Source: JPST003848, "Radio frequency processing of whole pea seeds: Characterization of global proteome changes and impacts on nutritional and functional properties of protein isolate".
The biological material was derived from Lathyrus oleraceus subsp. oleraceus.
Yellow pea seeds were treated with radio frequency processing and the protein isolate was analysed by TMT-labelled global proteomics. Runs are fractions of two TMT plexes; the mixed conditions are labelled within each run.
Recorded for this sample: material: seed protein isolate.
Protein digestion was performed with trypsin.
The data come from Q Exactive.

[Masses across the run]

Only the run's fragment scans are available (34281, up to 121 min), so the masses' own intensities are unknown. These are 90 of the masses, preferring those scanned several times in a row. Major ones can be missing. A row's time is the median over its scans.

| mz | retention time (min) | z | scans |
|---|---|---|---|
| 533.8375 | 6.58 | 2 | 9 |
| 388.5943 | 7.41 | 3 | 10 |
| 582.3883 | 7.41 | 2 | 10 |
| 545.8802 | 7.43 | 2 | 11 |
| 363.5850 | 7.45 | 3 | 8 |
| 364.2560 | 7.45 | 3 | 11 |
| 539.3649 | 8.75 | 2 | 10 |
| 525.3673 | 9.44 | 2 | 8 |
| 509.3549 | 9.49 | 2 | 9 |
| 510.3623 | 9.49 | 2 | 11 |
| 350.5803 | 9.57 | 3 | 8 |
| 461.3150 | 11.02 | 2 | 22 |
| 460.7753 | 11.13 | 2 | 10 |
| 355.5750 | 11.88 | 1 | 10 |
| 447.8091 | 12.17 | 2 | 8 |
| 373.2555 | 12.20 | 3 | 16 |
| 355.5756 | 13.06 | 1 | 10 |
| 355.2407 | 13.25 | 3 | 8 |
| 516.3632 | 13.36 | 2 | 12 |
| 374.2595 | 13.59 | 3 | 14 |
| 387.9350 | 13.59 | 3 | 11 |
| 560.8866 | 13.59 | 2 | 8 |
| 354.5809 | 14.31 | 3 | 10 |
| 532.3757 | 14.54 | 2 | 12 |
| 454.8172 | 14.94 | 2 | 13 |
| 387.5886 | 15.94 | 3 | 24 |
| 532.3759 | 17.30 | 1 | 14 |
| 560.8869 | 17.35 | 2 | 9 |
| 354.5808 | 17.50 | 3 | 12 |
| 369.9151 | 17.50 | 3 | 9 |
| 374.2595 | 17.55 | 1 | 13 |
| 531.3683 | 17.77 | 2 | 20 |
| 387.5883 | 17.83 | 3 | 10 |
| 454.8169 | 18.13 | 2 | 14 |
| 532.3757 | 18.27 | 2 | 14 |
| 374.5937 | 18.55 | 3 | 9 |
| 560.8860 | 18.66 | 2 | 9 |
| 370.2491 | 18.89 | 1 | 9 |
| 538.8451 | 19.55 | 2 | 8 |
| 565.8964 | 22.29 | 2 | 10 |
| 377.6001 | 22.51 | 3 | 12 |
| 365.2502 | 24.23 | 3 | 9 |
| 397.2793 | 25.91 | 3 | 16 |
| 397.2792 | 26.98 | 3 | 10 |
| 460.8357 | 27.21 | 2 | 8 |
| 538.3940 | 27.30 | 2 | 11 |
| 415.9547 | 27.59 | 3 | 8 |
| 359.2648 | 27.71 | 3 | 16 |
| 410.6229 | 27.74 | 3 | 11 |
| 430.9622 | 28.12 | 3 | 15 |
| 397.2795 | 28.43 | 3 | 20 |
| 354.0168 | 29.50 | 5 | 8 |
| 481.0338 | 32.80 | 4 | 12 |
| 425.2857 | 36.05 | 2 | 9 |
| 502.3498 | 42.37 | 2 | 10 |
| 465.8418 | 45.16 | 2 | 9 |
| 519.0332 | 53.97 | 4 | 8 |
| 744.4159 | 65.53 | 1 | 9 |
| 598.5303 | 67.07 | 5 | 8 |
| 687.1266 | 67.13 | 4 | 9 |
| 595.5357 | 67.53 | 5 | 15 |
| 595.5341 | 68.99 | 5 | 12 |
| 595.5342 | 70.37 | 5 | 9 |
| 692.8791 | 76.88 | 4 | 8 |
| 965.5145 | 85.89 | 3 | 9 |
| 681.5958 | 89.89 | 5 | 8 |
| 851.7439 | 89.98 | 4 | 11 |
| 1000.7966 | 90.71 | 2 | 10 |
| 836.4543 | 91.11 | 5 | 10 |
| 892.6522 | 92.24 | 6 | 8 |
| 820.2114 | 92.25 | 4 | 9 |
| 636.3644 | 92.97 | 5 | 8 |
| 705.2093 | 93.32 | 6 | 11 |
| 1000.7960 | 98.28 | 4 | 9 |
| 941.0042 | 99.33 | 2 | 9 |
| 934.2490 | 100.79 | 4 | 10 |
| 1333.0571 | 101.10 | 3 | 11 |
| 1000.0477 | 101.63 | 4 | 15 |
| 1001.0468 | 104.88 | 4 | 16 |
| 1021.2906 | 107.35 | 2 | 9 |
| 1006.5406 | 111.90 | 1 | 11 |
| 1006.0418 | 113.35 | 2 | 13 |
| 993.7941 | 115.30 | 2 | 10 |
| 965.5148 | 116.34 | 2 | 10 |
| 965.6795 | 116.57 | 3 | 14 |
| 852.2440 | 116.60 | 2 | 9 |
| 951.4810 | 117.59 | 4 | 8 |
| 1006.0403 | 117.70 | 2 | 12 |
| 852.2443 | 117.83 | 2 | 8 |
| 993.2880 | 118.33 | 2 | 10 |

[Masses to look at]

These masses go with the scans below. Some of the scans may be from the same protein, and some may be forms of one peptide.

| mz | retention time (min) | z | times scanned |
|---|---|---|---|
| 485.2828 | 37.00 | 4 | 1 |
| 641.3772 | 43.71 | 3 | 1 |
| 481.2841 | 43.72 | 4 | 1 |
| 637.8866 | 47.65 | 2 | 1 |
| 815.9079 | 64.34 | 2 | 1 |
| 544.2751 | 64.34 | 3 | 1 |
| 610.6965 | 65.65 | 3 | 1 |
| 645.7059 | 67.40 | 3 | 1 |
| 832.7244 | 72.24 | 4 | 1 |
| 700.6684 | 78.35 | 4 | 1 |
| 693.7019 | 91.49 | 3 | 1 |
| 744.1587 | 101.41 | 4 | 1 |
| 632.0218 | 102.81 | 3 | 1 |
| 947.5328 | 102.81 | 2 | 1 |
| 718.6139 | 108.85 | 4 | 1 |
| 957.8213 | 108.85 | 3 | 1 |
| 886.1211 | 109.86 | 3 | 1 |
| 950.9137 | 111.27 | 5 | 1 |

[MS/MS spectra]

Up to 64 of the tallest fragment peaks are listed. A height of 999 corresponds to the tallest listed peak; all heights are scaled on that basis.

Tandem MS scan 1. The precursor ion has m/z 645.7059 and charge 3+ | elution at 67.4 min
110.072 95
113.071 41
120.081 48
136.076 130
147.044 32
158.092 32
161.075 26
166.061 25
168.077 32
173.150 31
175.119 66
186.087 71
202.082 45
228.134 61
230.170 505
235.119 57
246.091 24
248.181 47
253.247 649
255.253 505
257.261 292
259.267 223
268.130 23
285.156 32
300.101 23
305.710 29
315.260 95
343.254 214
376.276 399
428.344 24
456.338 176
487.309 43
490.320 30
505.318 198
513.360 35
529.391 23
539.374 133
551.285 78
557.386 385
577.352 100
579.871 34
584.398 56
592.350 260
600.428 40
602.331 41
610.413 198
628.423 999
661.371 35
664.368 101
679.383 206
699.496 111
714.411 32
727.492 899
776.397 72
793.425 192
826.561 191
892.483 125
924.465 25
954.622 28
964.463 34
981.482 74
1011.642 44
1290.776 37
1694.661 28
Proposed sequence: [+229.1629]-ILTAVVQGMNSSEK[+229.1629]
ID confidence: 99%
Source protein: Importin subunit beta-1 (KIW84_052354, A0A9D5AHA8)
Peak labels: int. QG-CO 158.09; int. QG 186.09; int. NS 202.08; int. VQ 228.13; whole tag 230.17; int. MN 246.09; int. VQG 285.16; a1 315.26; b1 343.25; y1 376.28; a2 428.34; b2 456.34; y2-H2O 487.31; y2 505.32; a3 529.39; b3-H2O 539.37; b3 557.39; y3 592.35; a4 600.43; b4-H2O 610.41; b4 628.42; y4-H2O 661.37; y4 679.38; a5 699.50; b5 727.49; y5-NH3 776.40; y5 793.43; b6 826.56; y6 924.47; b7 954.62; y7-NH3 964.46; y7 981.48; b8 1011.64

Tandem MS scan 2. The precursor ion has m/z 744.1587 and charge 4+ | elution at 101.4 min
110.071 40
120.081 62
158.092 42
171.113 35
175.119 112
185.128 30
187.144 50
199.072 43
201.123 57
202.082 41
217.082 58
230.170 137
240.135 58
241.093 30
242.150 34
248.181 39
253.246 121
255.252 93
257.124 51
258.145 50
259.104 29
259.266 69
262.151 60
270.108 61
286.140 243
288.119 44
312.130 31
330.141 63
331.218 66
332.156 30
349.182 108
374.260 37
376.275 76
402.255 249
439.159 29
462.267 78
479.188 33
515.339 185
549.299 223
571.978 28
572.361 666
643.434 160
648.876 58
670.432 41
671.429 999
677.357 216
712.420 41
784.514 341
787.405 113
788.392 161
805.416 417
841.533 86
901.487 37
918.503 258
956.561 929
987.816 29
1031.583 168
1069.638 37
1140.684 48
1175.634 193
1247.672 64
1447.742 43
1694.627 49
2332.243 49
Proposed sequence: [+229.1629]-TAIGVLGDLADTLGSNAGSLIQQSLSSR
ID confidence: 99%
Source protein: Importin subunit beta-1 (KIW84_052354, A0A9D5AHA8)
Peak labels: y1-NH3 158.09; int. IG 171.11; y1 175.12; int. AI 185.13; int. DT-H2O 199.07; int. SL 201.12; int. SN 202.08; int. DT 217.08; whole tag 230.17; int. LGS-H2O 240.14; int. GSN-H2O 241.09; int. IQ 242.15; int. QQ 257.12; int. LGS 258.15; int. GSN 259.10; y2 262.15; int. ADT-H2O 270.11; int. LGD 286.14; int. ADT 288.12; int. GSNA 330.14; b1 331.22; y3-NH3 332.16; y3 349.18; a2 374.26; b2 402.26; y4 462.27; b3 515.34; y5 549.30; b4 572.36; a5 643.43; b5 671.43; y6 677.36; b6 784.51; y7-H2O 787.41; y7-NH3 788.39; y7 805.42; b7 841.53; y8 918.50; b8 956.56; y9 1031.58; b9 1069.64; b10 1140.68; y11 1175.63; y14 1447.74

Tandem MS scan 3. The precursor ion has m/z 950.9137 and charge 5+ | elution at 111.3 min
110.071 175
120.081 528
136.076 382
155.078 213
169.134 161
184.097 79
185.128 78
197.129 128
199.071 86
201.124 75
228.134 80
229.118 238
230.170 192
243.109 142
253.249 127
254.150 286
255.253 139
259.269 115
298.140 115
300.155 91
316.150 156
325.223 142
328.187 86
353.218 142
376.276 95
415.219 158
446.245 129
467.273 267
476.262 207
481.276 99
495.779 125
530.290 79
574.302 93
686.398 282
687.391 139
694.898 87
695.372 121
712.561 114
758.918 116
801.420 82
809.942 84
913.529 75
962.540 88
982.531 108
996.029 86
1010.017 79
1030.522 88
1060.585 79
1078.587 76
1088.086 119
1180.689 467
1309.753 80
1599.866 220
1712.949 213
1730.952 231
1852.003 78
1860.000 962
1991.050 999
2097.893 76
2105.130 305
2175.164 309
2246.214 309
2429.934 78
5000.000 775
Proposed sequence: [+229.1629]-TDQIEVDK[+229.1629]ETLEMLAALGMSEIPGVVQVDPVAVQPIPFGR
ID confidence: 90%
Source protein: 40S ribosomal protein S17 (KIW84_010967, A0A9D4YMK1)
Peak labels: immonium F 120.08; int. PV-CO 169.13; int. LA 185.13; int. PV 197.13; int. EV-CO 201.12; int. VQ 228.13; int. EV 229.12; whole tag 230.17; int. PGV 254.15; int. PGVV 353.22; b2 446.25; y4 476.26; int. PGVVQ 481.28; b3 574.30; y6 686.40; b4 687.39; b9 2+ 758.92; y8 913.53; b13 2+ 996.03; b7 1030.52; b15 2+ 1088.09; y11 1180.69; b10-H2O 1599.87; b11-H2O 1712.95; b11 1730.95; y33-H2O 2+ 1852.00; b12 1860.00; b13 1991.05; b15 2175.16; b16 2246.21

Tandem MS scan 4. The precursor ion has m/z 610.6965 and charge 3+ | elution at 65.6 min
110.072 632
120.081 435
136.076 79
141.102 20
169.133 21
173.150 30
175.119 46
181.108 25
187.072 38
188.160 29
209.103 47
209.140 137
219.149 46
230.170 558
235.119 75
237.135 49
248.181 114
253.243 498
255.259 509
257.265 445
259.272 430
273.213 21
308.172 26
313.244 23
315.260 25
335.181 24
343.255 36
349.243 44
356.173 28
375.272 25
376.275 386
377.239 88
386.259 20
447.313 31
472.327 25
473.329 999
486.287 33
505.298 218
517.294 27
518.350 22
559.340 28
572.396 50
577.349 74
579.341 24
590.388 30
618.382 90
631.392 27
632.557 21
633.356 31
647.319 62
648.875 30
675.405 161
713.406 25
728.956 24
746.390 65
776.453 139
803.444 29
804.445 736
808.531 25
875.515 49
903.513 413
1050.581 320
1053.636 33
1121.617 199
Proposed sequence: [+229.1629]-FQIGEVFAHVPK[+229.1629]
ID confidence: 99%
Source protein: Prefoldin subunit 4 (KIW84_063926, A0A9D4WCY2)
Peak labels: immonium H 110.07; immonium F 120.08; int. AH-CO 181.11; int. GE 187.07; int. AH 209.10; int. HV-CO 209.14; whole tag 230.17; int. HV 237.14; int. AHV 308.17; a1 349.24; int. FAH 356.17; y1 376.28; b1 377.24; y2 473.33; b2 505.30; y3 572.40; a3 590.39; b3 618.38; b4 675.41; a5 776.45; b5 804.45; a6 875.52; b6 903.51; b7 1050.58; b8 1121.62

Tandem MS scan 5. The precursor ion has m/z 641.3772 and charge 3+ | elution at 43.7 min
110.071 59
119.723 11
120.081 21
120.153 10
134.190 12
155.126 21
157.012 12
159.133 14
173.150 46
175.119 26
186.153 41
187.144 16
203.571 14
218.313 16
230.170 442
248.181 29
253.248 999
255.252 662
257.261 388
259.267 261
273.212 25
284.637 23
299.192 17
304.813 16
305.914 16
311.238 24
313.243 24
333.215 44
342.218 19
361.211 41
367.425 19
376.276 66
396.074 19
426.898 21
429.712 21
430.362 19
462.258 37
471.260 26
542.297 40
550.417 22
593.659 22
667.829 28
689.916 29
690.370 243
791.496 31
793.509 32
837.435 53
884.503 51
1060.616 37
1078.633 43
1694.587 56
Proposed sequence: [+229.1629]-MTLDFHTNK[+229.1629]K[+229.1629]
ID confidence: 90%
Source protein: 40S ribosomal protein S17 (KIW84_010967, A0A9D4YMK1)
Peak labels: immonium H 110.07; immonium F 120.08; whole tag 230.17; a1 333.22; b1 361.21; y1 376.28; b2 462.26; b4 690.37; b5 837.44

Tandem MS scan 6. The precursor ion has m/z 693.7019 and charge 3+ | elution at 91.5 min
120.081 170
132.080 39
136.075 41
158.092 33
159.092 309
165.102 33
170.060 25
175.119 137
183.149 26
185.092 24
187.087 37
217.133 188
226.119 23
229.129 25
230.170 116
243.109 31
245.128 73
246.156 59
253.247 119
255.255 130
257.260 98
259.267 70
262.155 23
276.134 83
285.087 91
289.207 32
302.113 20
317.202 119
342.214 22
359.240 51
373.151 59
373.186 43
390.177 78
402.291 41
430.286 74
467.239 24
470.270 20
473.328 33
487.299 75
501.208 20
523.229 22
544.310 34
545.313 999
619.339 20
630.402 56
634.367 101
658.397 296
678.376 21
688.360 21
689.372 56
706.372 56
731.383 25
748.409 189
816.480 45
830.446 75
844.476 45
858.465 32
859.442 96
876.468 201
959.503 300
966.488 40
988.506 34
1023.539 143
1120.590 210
Proposed sequence: [+229.1629]-SLDLWDPFQNFQLAR
ID confidence: 99%
Source protein: Pisum sativum 17.9 kDa heat shock protein (hsp17.9) (Q41028)
Peak labels: immonium F 120.08; y1-NH3 158.09; immonium W 159.09; y1 175.12; int. PF-CO 217.13; y2-NH3 229.13; whole tag 230.17; int. QN 243.11; int. PF 245.13; y2 246.16; int. FQ 276.13; a1 289.21; int. WD 302.11; b1 317.20; y3-NH3 342.21; y3 359.24; int. PFQ 373.19; int. FQN 390.18; a2 402.29; b2 430.29; y4-NH3 470.27; y4 487.30; b3 545.31; a4 630.40; y5 634.37; b4 658.40; y6-NH3 731.38; y6 748.41; a5 816.48; b5 844.48; y7-NH3 859.44; y7 876.47; b6 959.50; y8 1023.54; y9 1120.59

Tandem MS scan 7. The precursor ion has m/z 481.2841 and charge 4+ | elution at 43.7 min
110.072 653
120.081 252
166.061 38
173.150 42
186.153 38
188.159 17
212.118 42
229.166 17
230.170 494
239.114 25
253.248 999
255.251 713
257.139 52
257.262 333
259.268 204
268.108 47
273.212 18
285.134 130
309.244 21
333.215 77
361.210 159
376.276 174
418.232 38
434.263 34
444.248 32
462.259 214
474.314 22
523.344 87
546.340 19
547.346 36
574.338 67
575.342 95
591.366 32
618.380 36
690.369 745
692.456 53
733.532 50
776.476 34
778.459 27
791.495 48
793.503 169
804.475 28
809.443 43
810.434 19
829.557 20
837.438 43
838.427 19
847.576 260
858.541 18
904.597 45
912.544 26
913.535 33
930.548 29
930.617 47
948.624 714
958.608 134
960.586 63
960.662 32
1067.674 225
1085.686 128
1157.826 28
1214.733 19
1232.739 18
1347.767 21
Same neutral mass as scan 5, in a different charge state and at about the same time. Recurring here: that scan's b1, b2, b4, b5 and y1.
Proposed sequence: [+229.1629]-MTLDFHTNK[+229.1629]K[+229.1629]
ID confidence: 99%
Source protein: 40S ribosomal protein S17 (KIW84_010967, A0A9D4YMK1)
Peak labels: immonium H 110.07; immonium F 120.08; whole tag 230.17; int. HT 239.11; int. FH-CO 257.14; int. FH 285.13; a1 333.22; b1 361.21; y1 376.28; a2 434.26; b2-H2O 444.25; b2 462.26; a3 547.35; b3 575.34; b4 690.37; y2 733.53; a5 809.44; b5 837.44; y3 847.58; y4-H2O 930.62; y4 948.62; y5-H2O 1067.67; y5 1085.69; y6-H2O 1214.73; y7 1347.77

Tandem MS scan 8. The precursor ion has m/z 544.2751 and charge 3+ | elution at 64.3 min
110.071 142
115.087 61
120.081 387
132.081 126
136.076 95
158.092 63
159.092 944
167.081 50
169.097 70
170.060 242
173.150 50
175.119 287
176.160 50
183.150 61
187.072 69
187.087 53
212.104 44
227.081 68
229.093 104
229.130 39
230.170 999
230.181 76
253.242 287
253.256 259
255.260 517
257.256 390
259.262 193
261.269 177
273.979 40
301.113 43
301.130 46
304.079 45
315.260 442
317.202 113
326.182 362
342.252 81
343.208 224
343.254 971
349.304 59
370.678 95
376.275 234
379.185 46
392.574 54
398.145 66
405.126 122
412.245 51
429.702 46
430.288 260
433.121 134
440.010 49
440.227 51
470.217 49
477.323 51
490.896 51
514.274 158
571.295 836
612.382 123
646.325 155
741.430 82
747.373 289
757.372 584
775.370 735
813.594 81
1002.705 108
Proposed sequence: [+229.1629]-IPC[+45.9877]GEVWGGNPAR
ID confidence: 90%
Source protein: Gamma carbonic anhydrase 1 (KIW84_024584, A0A9D4YGX2)
Peak labels: y1-NH3 158.09; immonium W 159.09; int. PA 169.10; y1 175.12; int. GE 187.07; int. NP 212.10; int. GGN 229.09; y4 2+ 229.13; whole tag 230.17; int. WGG 301.13; int. PC[+45.9877]G 304.08; a1 315.26; y3-NH3 326.18; y3 343.21; b1 343.25; y7-NH3 2+ 370.68; int. PC[+45.9877]GE 433.12; y4-NH3 440.23; y5 514.27; y6 571.30; b4 646.33; a5 747.37; y7 757.37; b5 775.37

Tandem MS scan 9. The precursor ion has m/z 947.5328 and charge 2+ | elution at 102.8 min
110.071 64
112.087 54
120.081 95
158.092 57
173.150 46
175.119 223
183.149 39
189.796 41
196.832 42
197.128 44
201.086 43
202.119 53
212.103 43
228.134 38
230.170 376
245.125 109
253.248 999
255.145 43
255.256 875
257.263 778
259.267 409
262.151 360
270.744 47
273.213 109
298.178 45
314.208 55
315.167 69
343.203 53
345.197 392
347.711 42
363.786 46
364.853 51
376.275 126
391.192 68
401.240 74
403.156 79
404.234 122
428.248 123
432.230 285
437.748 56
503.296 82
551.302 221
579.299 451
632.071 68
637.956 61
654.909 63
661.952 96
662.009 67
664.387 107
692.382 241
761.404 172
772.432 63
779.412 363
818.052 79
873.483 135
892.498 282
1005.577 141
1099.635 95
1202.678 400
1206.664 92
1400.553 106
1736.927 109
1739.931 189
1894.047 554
Proposed sequence: [+229.1629]-DSFLSLLSNLIAESR
ID confidence: 99%
Source protein: Acetylornithine deacetylase (KIW84_025080, A0A9D4YHB1)
Peak labels: immonium R-NH3 112.09; immonium F 120.08; y1-NH3 158.09; y1 175.12; whole tag 230.17; y2-NH3 245.13; y2 262.15; int. LSL 314.21; int. LSN 315.17; b1 345.20; y3 391.19; int. SLLS 401.24; a2 404.23; int. LLSN 428.25; b2 432.23; a3 551.30; b3 579.30; a4 664.39; b4 692.38; b5-H2O 761.40; b5 779.41; b6 892.50; b7 1005.58; y11 1202.68; b9 1206.66; p 1894.05

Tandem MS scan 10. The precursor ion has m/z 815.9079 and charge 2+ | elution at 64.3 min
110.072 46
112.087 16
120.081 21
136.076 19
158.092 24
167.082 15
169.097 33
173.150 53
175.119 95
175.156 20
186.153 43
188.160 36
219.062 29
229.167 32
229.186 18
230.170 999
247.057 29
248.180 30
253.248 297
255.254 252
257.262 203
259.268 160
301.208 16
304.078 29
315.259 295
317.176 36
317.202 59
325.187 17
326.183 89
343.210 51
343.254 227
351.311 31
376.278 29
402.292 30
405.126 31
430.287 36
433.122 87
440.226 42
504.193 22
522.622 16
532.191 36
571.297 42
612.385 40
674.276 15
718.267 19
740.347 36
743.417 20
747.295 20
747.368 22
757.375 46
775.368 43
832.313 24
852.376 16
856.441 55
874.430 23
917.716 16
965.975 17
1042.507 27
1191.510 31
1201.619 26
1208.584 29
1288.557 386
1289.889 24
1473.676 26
The same neutral mass as scan 8, at another charge and at about the same time. Recurring here: that scan's b1, b5, y1, y3, y6 and y7.
Proposed sequence: [+229.1629]-IPC[+45.9877]GEVWGGNPAR
ID confidence: 90%
Source protein: Gamma carbonic anhydrase 1 (KIW84_024584, A0A9D4YGX2)
Peak labels: immonium R-NH3 112.09; y1-NH3 158.09; y1 175.12; whole tag 230.17; int. PC[+45.9877]G 304.08; a1 315.26; y3-NH3 326.18; y3 343.21; b1 343.25; int. PC[+45.9877]GE 433.12; y4-NH3 440.23; int. PC[+45.9877]GEV 532.19; y6 571.30; int. PC[+45.9877]GEVW 718.27; y7-NH3 740.35; a5 747.37; y7 757.38; b5 775.37; y8 856.44; b6 874.43; y10 1042.51; y11 1191.51; y12 1288.56

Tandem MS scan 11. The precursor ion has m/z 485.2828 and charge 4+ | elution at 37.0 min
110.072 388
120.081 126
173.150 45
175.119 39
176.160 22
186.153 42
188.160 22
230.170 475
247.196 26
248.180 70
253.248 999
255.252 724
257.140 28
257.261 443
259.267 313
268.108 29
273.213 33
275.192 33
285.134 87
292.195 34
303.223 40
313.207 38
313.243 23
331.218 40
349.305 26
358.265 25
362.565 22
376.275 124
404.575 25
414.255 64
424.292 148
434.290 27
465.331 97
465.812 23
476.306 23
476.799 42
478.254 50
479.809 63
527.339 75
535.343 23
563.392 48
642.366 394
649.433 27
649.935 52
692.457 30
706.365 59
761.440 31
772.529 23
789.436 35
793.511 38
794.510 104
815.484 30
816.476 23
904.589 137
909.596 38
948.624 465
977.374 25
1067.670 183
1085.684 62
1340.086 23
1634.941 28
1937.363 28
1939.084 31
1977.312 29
Against scan 5, the neutral mass is about 15.99 Da heavier. The peaks in common include that scan's y1. Moved by the same mass: that scan's b2 to 478.25, b4 to 706.37.
Proposed sequence: [+229.1629]-M[+15.9949]TLDFHTNK[+229.1629]K[+229.1629]
ID confidence: 95%
Source protein: 40S ribosomal protein S17 (KIW84_010967, A0A9D4YMK1)
Peak labels: immonium H 110.07; immonium F 120.08; whole tag 230.17; y1-H2O 358.27; y5 3+ 362.57; y1 376.28; b2-CH4SO 414.26; y3 2+ 424.29; y4-H2O 2+ 465.81; b2 478.25; b3-CH4SO 527.34; b4-CH4SO 642.37; b4 706.37; b5-CH4SO 789.44; y4 948.62; y5-H2O 1067.67; y5 1085.68

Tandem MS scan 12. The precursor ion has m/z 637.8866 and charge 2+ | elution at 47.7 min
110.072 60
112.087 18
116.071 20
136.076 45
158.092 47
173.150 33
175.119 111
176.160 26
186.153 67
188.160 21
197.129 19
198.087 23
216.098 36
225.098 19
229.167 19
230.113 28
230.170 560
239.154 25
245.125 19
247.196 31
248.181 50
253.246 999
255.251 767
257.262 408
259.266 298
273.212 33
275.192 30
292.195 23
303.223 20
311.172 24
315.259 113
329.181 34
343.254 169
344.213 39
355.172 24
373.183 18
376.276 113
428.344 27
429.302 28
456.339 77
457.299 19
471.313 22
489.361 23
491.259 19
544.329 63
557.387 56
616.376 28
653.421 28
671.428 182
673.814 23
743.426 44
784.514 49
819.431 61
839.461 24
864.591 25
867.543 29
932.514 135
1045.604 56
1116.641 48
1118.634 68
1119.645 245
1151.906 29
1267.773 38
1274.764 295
Proposed sequence: [+229.1629]-LITNLTQSR
ID confidence: 99%
Source protein: Clustered mitochondria protein homolog (KIW84_055727, A0A9D4WYM1)
Peak labels: immonium R-NH3 112.09; y1-NH3 158.09; y1 175.12; whole tag 230.17; y2-NH3 245.13; a1 315.26; b1 343.25; y3-NH3 373.18; a2 428.34; b2 456.34; y4 491.26; b3 557.39; b4-H2O 653.42; b4 671.43; b5 784.51; y7 819.43; b6-H2O 867.54; y8 932.51; p 1274.76

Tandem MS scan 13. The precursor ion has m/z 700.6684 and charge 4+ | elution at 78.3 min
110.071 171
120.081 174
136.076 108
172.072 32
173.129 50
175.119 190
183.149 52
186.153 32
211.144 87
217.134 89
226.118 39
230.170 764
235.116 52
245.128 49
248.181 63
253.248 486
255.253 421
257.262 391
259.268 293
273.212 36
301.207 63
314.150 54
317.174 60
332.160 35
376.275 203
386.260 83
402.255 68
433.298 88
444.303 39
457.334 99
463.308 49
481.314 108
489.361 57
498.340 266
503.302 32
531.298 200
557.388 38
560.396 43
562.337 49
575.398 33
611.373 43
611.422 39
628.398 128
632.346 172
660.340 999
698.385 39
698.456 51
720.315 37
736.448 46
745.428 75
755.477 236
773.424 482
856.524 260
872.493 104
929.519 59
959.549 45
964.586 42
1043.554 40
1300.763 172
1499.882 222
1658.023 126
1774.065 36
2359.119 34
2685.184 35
Proposed sequence: [+229.1629]-ATEEIVGNVK[+229.1629]PFSITGSLPLIR
ID confidence: 99%
Source protein: Acetylornithine deacetylase (KIW84_025080, A0A9D4YHB1)
Peak labels: immonium F 120.08; int. GN 172.07; y1 175.12; int. LP-CO 183.15; int. LP 211.14; int. PF-CO 217.13; whole tag 230.17; int. PF 245.13; a1 273.21; b1 301.21; int. PFS-H2O 314.15; int. PFS 332.16; b2 402.26; int. VK[+229.1629] 457.33; y4-NH3 481.31; y4 498.34; a3 503.30; b3 531.30; y5 611.42; int. GNVK[+229.1629] 628.40; a4 632.35; b4 660.34; y6 698.46; a5 745.43; y7 755.48; b5 773.42; y8 856.52; b6 872.49; b7 929.52; y16 2+ 964.59; b8 1043.55; y12 1300.76; b10 1499.88; y13 1658.02

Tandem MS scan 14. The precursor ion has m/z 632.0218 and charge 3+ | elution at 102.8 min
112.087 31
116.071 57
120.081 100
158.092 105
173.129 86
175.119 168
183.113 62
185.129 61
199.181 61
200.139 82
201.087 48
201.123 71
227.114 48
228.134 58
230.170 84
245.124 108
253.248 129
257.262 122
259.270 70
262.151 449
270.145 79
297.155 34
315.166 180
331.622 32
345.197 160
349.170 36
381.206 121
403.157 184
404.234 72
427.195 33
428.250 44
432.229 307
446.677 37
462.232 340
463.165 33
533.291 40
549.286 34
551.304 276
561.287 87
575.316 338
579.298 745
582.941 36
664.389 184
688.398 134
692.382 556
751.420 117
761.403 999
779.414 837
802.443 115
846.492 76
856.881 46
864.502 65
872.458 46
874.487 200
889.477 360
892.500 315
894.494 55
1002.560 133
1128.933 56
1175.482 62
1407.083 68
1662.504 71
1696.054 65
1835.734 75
The same neutral mass as scan 9, in a different charge state and at about the same time. Shared peaks include scan 9's b1, b2, b3, b4, b5, b6, y1 and y2.
Proposed sequence: [+229.1629]-DSFLSLLSNLIAESR
ID confidence: 99%
Source protein: Acetylornithine deacetylase (KIW84_025080, A0A9D4YHB1)
Peak labels: immonium R-NH3 112.09; immonium F 120.08; y1-NH3 158.09; int. LS-CO 173.13; y1 175.12; int. LS-H2O 183.11; int. IA 185.13; int. NL-CO 200.14; int. AE 201.09; int. LS 201.12; int. NL 228.13; whole tag 230.17; y2-NH3 245.12; y2 262.15; int. LSN-H2O 297.16; int. LSN 315.17; b1 345.20; a2 404.23; int. LLSN 428.25; b2 432.23; y4 462.23; a3 551.30; b3-H2O 561.29; y5 575.32; b3 579.30; a4 664.39; y6 688.40; b4 692.38; a5 751.42; b5-H2O 761.40; b5 779.41; y7 802.44; a6 864.50; b6-H2O 874.49; y8 889.48; b6 892.50; y9 1002.56

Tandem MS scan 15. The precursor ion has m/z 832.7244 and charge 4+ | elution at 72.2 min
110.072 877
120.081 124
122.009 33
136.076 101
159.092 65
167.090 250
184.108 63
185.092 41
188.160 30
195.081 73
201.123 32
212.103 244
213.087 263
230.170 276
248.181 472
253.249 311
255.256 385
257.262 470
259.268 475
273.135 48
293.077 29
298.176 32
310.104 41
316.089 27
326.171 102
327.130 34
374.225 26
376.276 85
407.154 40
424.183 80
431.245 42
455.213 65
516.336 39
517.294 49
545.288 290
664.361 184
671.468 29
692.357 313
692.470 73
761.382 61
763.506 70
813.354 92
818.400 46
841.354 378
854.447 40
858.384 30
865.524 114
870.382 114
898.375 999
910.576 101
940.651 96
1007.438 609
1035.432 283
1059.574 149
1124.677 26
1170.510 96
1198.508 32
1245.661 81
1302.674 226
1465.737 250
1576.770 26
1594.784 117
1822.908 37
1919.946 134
Proposed sequence: [+229.1629]-K[+229.1629]YDLSSPTPFQTSDVFDLRPVVK[+229.1629] picked at isotope +1
ID confidence: 35%
Other possibilities: none of these [65%]
Source protein: Clustered mitochondria protein homolog (KIW84_055727, A0A9D4WYM1), if the peptide is right
Peak labels: immonium F 120.08; immonium Y 136.08; whole tag 230.17; y1 376.28; y4 671.47; b3 865.52; y6 940.65

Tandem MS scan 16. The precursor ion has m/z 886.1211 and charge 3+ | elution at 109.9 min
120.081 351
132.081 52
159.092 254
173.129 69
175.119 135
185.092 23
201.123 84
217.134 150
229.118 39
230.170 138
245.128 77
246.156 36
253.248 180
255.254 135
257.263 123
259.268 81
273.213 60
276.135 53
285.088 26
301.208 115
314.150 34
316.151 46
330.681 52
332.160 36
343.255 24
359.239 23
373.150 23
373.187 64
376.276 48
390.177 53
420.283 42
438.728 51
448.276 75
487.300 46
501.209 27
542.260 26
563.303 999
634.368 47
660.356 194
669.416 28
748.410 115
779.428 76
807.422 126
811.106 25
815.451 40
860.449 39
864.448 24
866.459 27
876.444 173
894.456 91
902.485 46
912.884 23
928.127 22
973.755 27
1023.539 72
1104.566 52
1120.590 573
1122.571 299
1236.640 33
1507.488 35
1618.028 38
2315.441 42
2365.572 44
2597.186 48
Compared with scan 6, the neutral mass is about 577.26 Da heavier. The peaks in common include scan 6's y1, y2, y3, y4, y5, y6, y8 and y9. Shifted by that mass: scan 6's b1 to 894.46 (b6 here), b3 to 1122.57 (b8 here).
Proposed sequence: [+229.1629]-AFDPFSLDLWDPFQNFQLAR
ID confidence: 99%
Source protein: Pisum sativum 17.9 kDa heat shock protein (hsp17.9) (Q41028)
Peak labels: immonium F 120.08; immonium W 159.09; int. SL-CO 173.13; y1 175.12; int. SL 201.12; int. PF-CO 217.13; int. LD 229.12; whole tag 230.17; int. PF 245.13; y2 246.16; a1 273.21; int. FQ 276.14; b1 301.21; int. PFS-H2O 314.15; int. SLD 316.15; int. PFS 332.16; y3 359.24; int. PFQ 373.19; int. FQN 390.18; a2 420.28; b2 448.28; y4 487.30; b3 563.30; y5 634.37; b4 660.36; y6 748.41; a5 779.43; b5 807.42; a6 866.46; b6-H2O 876.44; b6 894.46; y8 1023.54; b8-H2O 1104.57; y9 1120.59; b8 1122.57

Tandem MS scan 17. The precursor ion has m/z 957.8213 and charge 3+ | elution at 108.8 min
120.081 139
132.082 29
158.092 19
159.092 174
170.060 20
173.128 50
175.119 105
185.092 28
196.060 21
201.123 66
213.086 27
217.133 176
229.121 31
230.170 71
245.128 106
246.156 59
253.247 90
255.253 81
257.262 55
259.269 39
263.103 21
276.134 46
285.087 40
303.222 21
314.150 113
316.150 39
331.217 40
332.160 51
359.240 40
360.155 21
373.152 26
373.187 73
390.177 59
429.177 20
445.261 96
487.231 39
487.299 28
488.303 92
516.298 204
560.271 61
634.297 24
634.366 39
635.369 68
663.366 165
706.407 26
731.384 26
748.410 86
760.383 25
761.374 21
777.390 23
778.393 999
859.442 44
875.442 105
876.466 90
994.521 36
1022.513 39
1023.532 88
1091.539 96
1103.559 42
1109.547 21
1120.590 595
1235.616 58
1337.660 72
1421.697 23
Against scan 16, this peptide measures about 215.10 Da heavier. Recurring here: that scan's y1, y2, y3, y4, y5, y6, y8 and y9. Moved by the same mass: scan 16's b1 to 516.30 (b3 here), b2 to 663.37 (b4 here), b3 to 778.39 (b5 here), b4 to 875.44 (b6 here), b5 to 1022.51 (b7 here).
Proposed sequence: [+229.1629]-TNAFDPFSLDLWDPFQNFQLAR
ID confidence: 99%
Source protein: Pisum sativum 17.9 kDa heat shock protein (hsp17.9) (Q41028)
Peak labels: immonium F 120.08; y1-NH3 158.09; immonium W 159.09; int. SL-CO 173.13; y1 175.12; int. DP-CO 185.09; int. SL 201.12; int. DP 213.09; int. PF-CO 217.13; whole tag 230.17; int. PF 245.13; y2 246.16; int. FD 263.10; int. FQ 276.13; a1 303.22; int. PFS-H2O 314.15; int. SLD 316.15; b1 331.22; int. PFS 332.16; y3 359.24; int. FDP 360.16; int. PFQ 373.19; int. FQN 390.18; b2 445.26; int. PFQN 487.23; y4 487.30; a3 488.30; b3 516.30; int. PFSLD 560.27; int. PFQNF 634.30; y5 634.37; a4 635.37; b4 663.37; y6-NH3 731.38; y6 748.41; b5-H2O 760.38; b5 778.39; y7-NH3 859.44; b6 875.44; y7 876.47; a7 994.52; b7 1022.51; y8 1023.53; b8-H2O 1091.54; y9-NH3 1103.56; b8 1109.55; y9 1120.59; y10 1235.62; b10 1337.66; y11 1421.70

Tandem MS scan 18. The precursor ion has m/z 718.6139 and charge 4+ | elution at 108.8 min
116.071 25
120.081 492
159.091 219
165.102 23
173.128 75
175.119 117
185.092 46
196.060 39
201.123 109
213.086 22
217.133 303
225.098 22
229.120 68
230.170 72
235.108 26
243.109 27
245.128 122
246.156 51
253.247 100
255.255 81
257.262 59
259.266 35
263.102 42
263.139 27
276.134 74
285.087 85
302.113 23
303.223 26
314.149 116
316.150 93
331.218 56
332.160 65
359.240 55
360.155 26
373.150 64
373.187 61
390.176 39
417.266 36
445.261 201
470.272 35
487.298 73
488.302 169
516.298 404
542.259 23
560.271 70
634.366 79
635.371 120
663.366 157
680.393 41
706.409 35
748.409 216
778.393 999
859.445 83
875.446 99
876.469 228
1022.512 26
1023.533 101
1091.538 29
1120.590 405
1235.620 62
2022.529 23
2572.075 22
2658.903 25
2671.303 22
The same neutral mass as scan 17, in a different charge state and at about the same time. The peaks in common include that scan's y3, y4, y5, y6, y7, y8, y9 and y10.
Proposed sequence: [+229.1629]-TNAFDPFSLDLWDPFQNFQLAR
ID confidence: 99%
Source protein: Pisum sativum 17.9 kDa heat shock protein (hsp17.9) (Q41028)
Peak labels: immonium F 120.08; immonium W 159.09; int. SL-CO 173.13; y1 175.12; int. DP-CO 185.09; int. SL 201.12; int. DP 213.09; int. PF-CO 217.13; int. LD 229.12; whole tag 230.17; int. FS 235.11; int. QN 243.11; int. PF 245.13; y2 246.16; int. FD 263.10; int. FQ 276.13; int. WD 302.11; a1 303.22; int. PFS-H2O 314.15; int. SLD 316.15; b1 331.22; int. PFS 332.16; y3 359.24; int. FDP 360.16; int. PFQ 373.19; int. FQN 390.18; a2 417.27; b2 445.26; y4-NH3 470.27; y4 487.30; a3 488.30; b3 516.30; int. PFSLD 560.27; y5 634.37; a4 635.37; b4 663.37; y6 748.41; b5 778.39; y7-NH3 859.45; b6 875.45; y7 876.47; b7 1022.51; y8 1023.53; b8-H2O 1091.54; y9 1120.59; y10 1235.62

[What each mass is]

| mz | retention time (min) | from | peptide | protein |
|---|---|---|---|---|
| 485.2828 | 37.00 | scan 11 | [+229.1629]-M[+15.9949]TLDFHTNK[+229.1629]K[+229.1629] | 40S ribosomal protein S17 (A0A9D4YMK1) |
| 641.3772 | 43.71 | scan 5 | [+229.1629]-MTLDFHTNK[+229.1629]K[+229.1629] | 40S ribosomal protein S17 (A0A9D4YMK1) |
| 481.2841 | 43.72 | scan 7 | [+229.1629]-MTLDFHTNK[+229.1629]K[+229.1629] | 40S ribosomal protein S17 (A0A9D4YMK1) |
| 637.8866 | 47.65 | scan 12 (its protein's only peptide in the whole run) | [+229.1629]-LITNLTQSR | Clustered mitochondria protein homolog (A0A9D4WYM1) (rests on one peptide) |
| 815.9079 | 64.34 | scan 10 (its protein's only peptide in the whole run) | [+229.1629]-IPC[+45.9877]GEVWGGNPAR | Gamma carbonic anhydrase 1 (A0A9D4YGX2) (rests on one peptide) |
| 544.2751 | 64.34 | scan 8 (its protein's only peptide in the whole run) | [+229.1629]-IPC[+45.9877]GEVWGGNPAR | Gamma carbonic anhydrase 1 (A0A9D4YGX2) (rests on one peptide) |
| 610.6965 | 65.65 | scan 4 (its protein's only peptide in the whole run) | [+229.1629]-FQIGEVFAHVPK[+229.1629] | Prefoldin subunit 4 (A0A9D4WCY2) (rests on one peptide) |
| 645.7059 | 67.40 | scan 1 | [+229.1629]-ILTAVVQGMNSSEK[+229.1629] | Importin subunit beta-1 (A0A9D5AHA8) |
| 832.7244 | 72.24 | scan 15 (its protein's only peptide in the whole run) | [+229.1629]-K[+229.1629]YDLSSPTPFQTSDVFDLRPVVK[+229.1629] picked at isotope +1 (only a guess) | Clustered mitochondria protein homolog (A0A9D4WYM1), if the peptide is right (rests on one peptide) |
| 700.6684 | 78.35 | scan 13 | [+229.1629]-ATEEIVGNVK[+229.1629]PFSITGSLPLIR | Acetylornithine deacetylase (A0A9D4YHB1) |
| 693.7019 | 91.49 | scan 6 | [+229.1629]-SLDLWDPFQNFQLAR | Pisum sativum 17.9 kDa heat shock protein (hsp17.9) (Q41028) |
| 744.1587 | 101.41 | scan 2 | [+229.1629]-TAIGVLGDLADTLGSNAGSLIQQSLSSR | Importin subunit beta-1 (A0A9D5AHA8) |
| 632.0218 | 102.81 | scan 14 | [+229.1629]-DSFLSLLSNLIAESR | Acetylornithine deacetylase (A0A9D4YHB1) |
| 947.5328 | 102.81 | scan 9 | [+229.1629]-DSFLSLLSNLIAESR | Acetylornithine deacetylase (A0A9D4YHB1) |
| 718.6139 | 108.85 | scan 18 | [+229.1629]-TNAFDPFSLDLWDPFQNFQLAR | Pisum sativum 17.9 kDa heat shock protein (hsp17.9) (Q41028) |
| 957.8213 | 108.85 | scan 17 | [+229.1629]-TNAFDPFSLDLWDPFQNFQLAR | Pisum sativum 17.9 kDa heat shock protein (hsp17.9) (Q41028) |
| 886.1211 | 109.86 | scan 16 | [+229.1629]-AFDPFSLDLWDPFQNFQLAR | Pisum sativum 17.9 kDa heat shock protein (hsp17.9) (Q41028) |
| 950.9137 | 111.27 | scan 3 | [+229.1629]-TDQIEVDK[+229.1629]ETLEMLAALGMSEIPGVVQVDPVAVQPIPFGR | 40S ribosomal protein S17 (A0A9D4YMK1) |

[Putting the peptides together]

- Scans 1 and 2: 2 peptides of Importin subunit beta-1 (KIW84_052354, A0A9D5AHA8). These scans cover residues 175-188 and 813-840 of its 871 residues.
- Scans 3, 5, 7 and 11: 2 peptides of 40S ribosomal protein S17 (KIW84_010967, A0A9D4YMK1). These scans cover residues 24-33 and 93-132 of its 314 residues.
- Scans 6, 16, 17 and 18: 3 peptides of Pisum sativum 17.9 kDa heat shock protein (hsp17.9) (Q41028). These scans cover residues 12-33 of its 155 residues.
- Scans 9, 13 and 14: 2 peptides of Acetylornithine deacetylase (KIW84_025080, A0A9D4YHB1). These scans cover residues 17-31 and 369-390 of its 438 residues.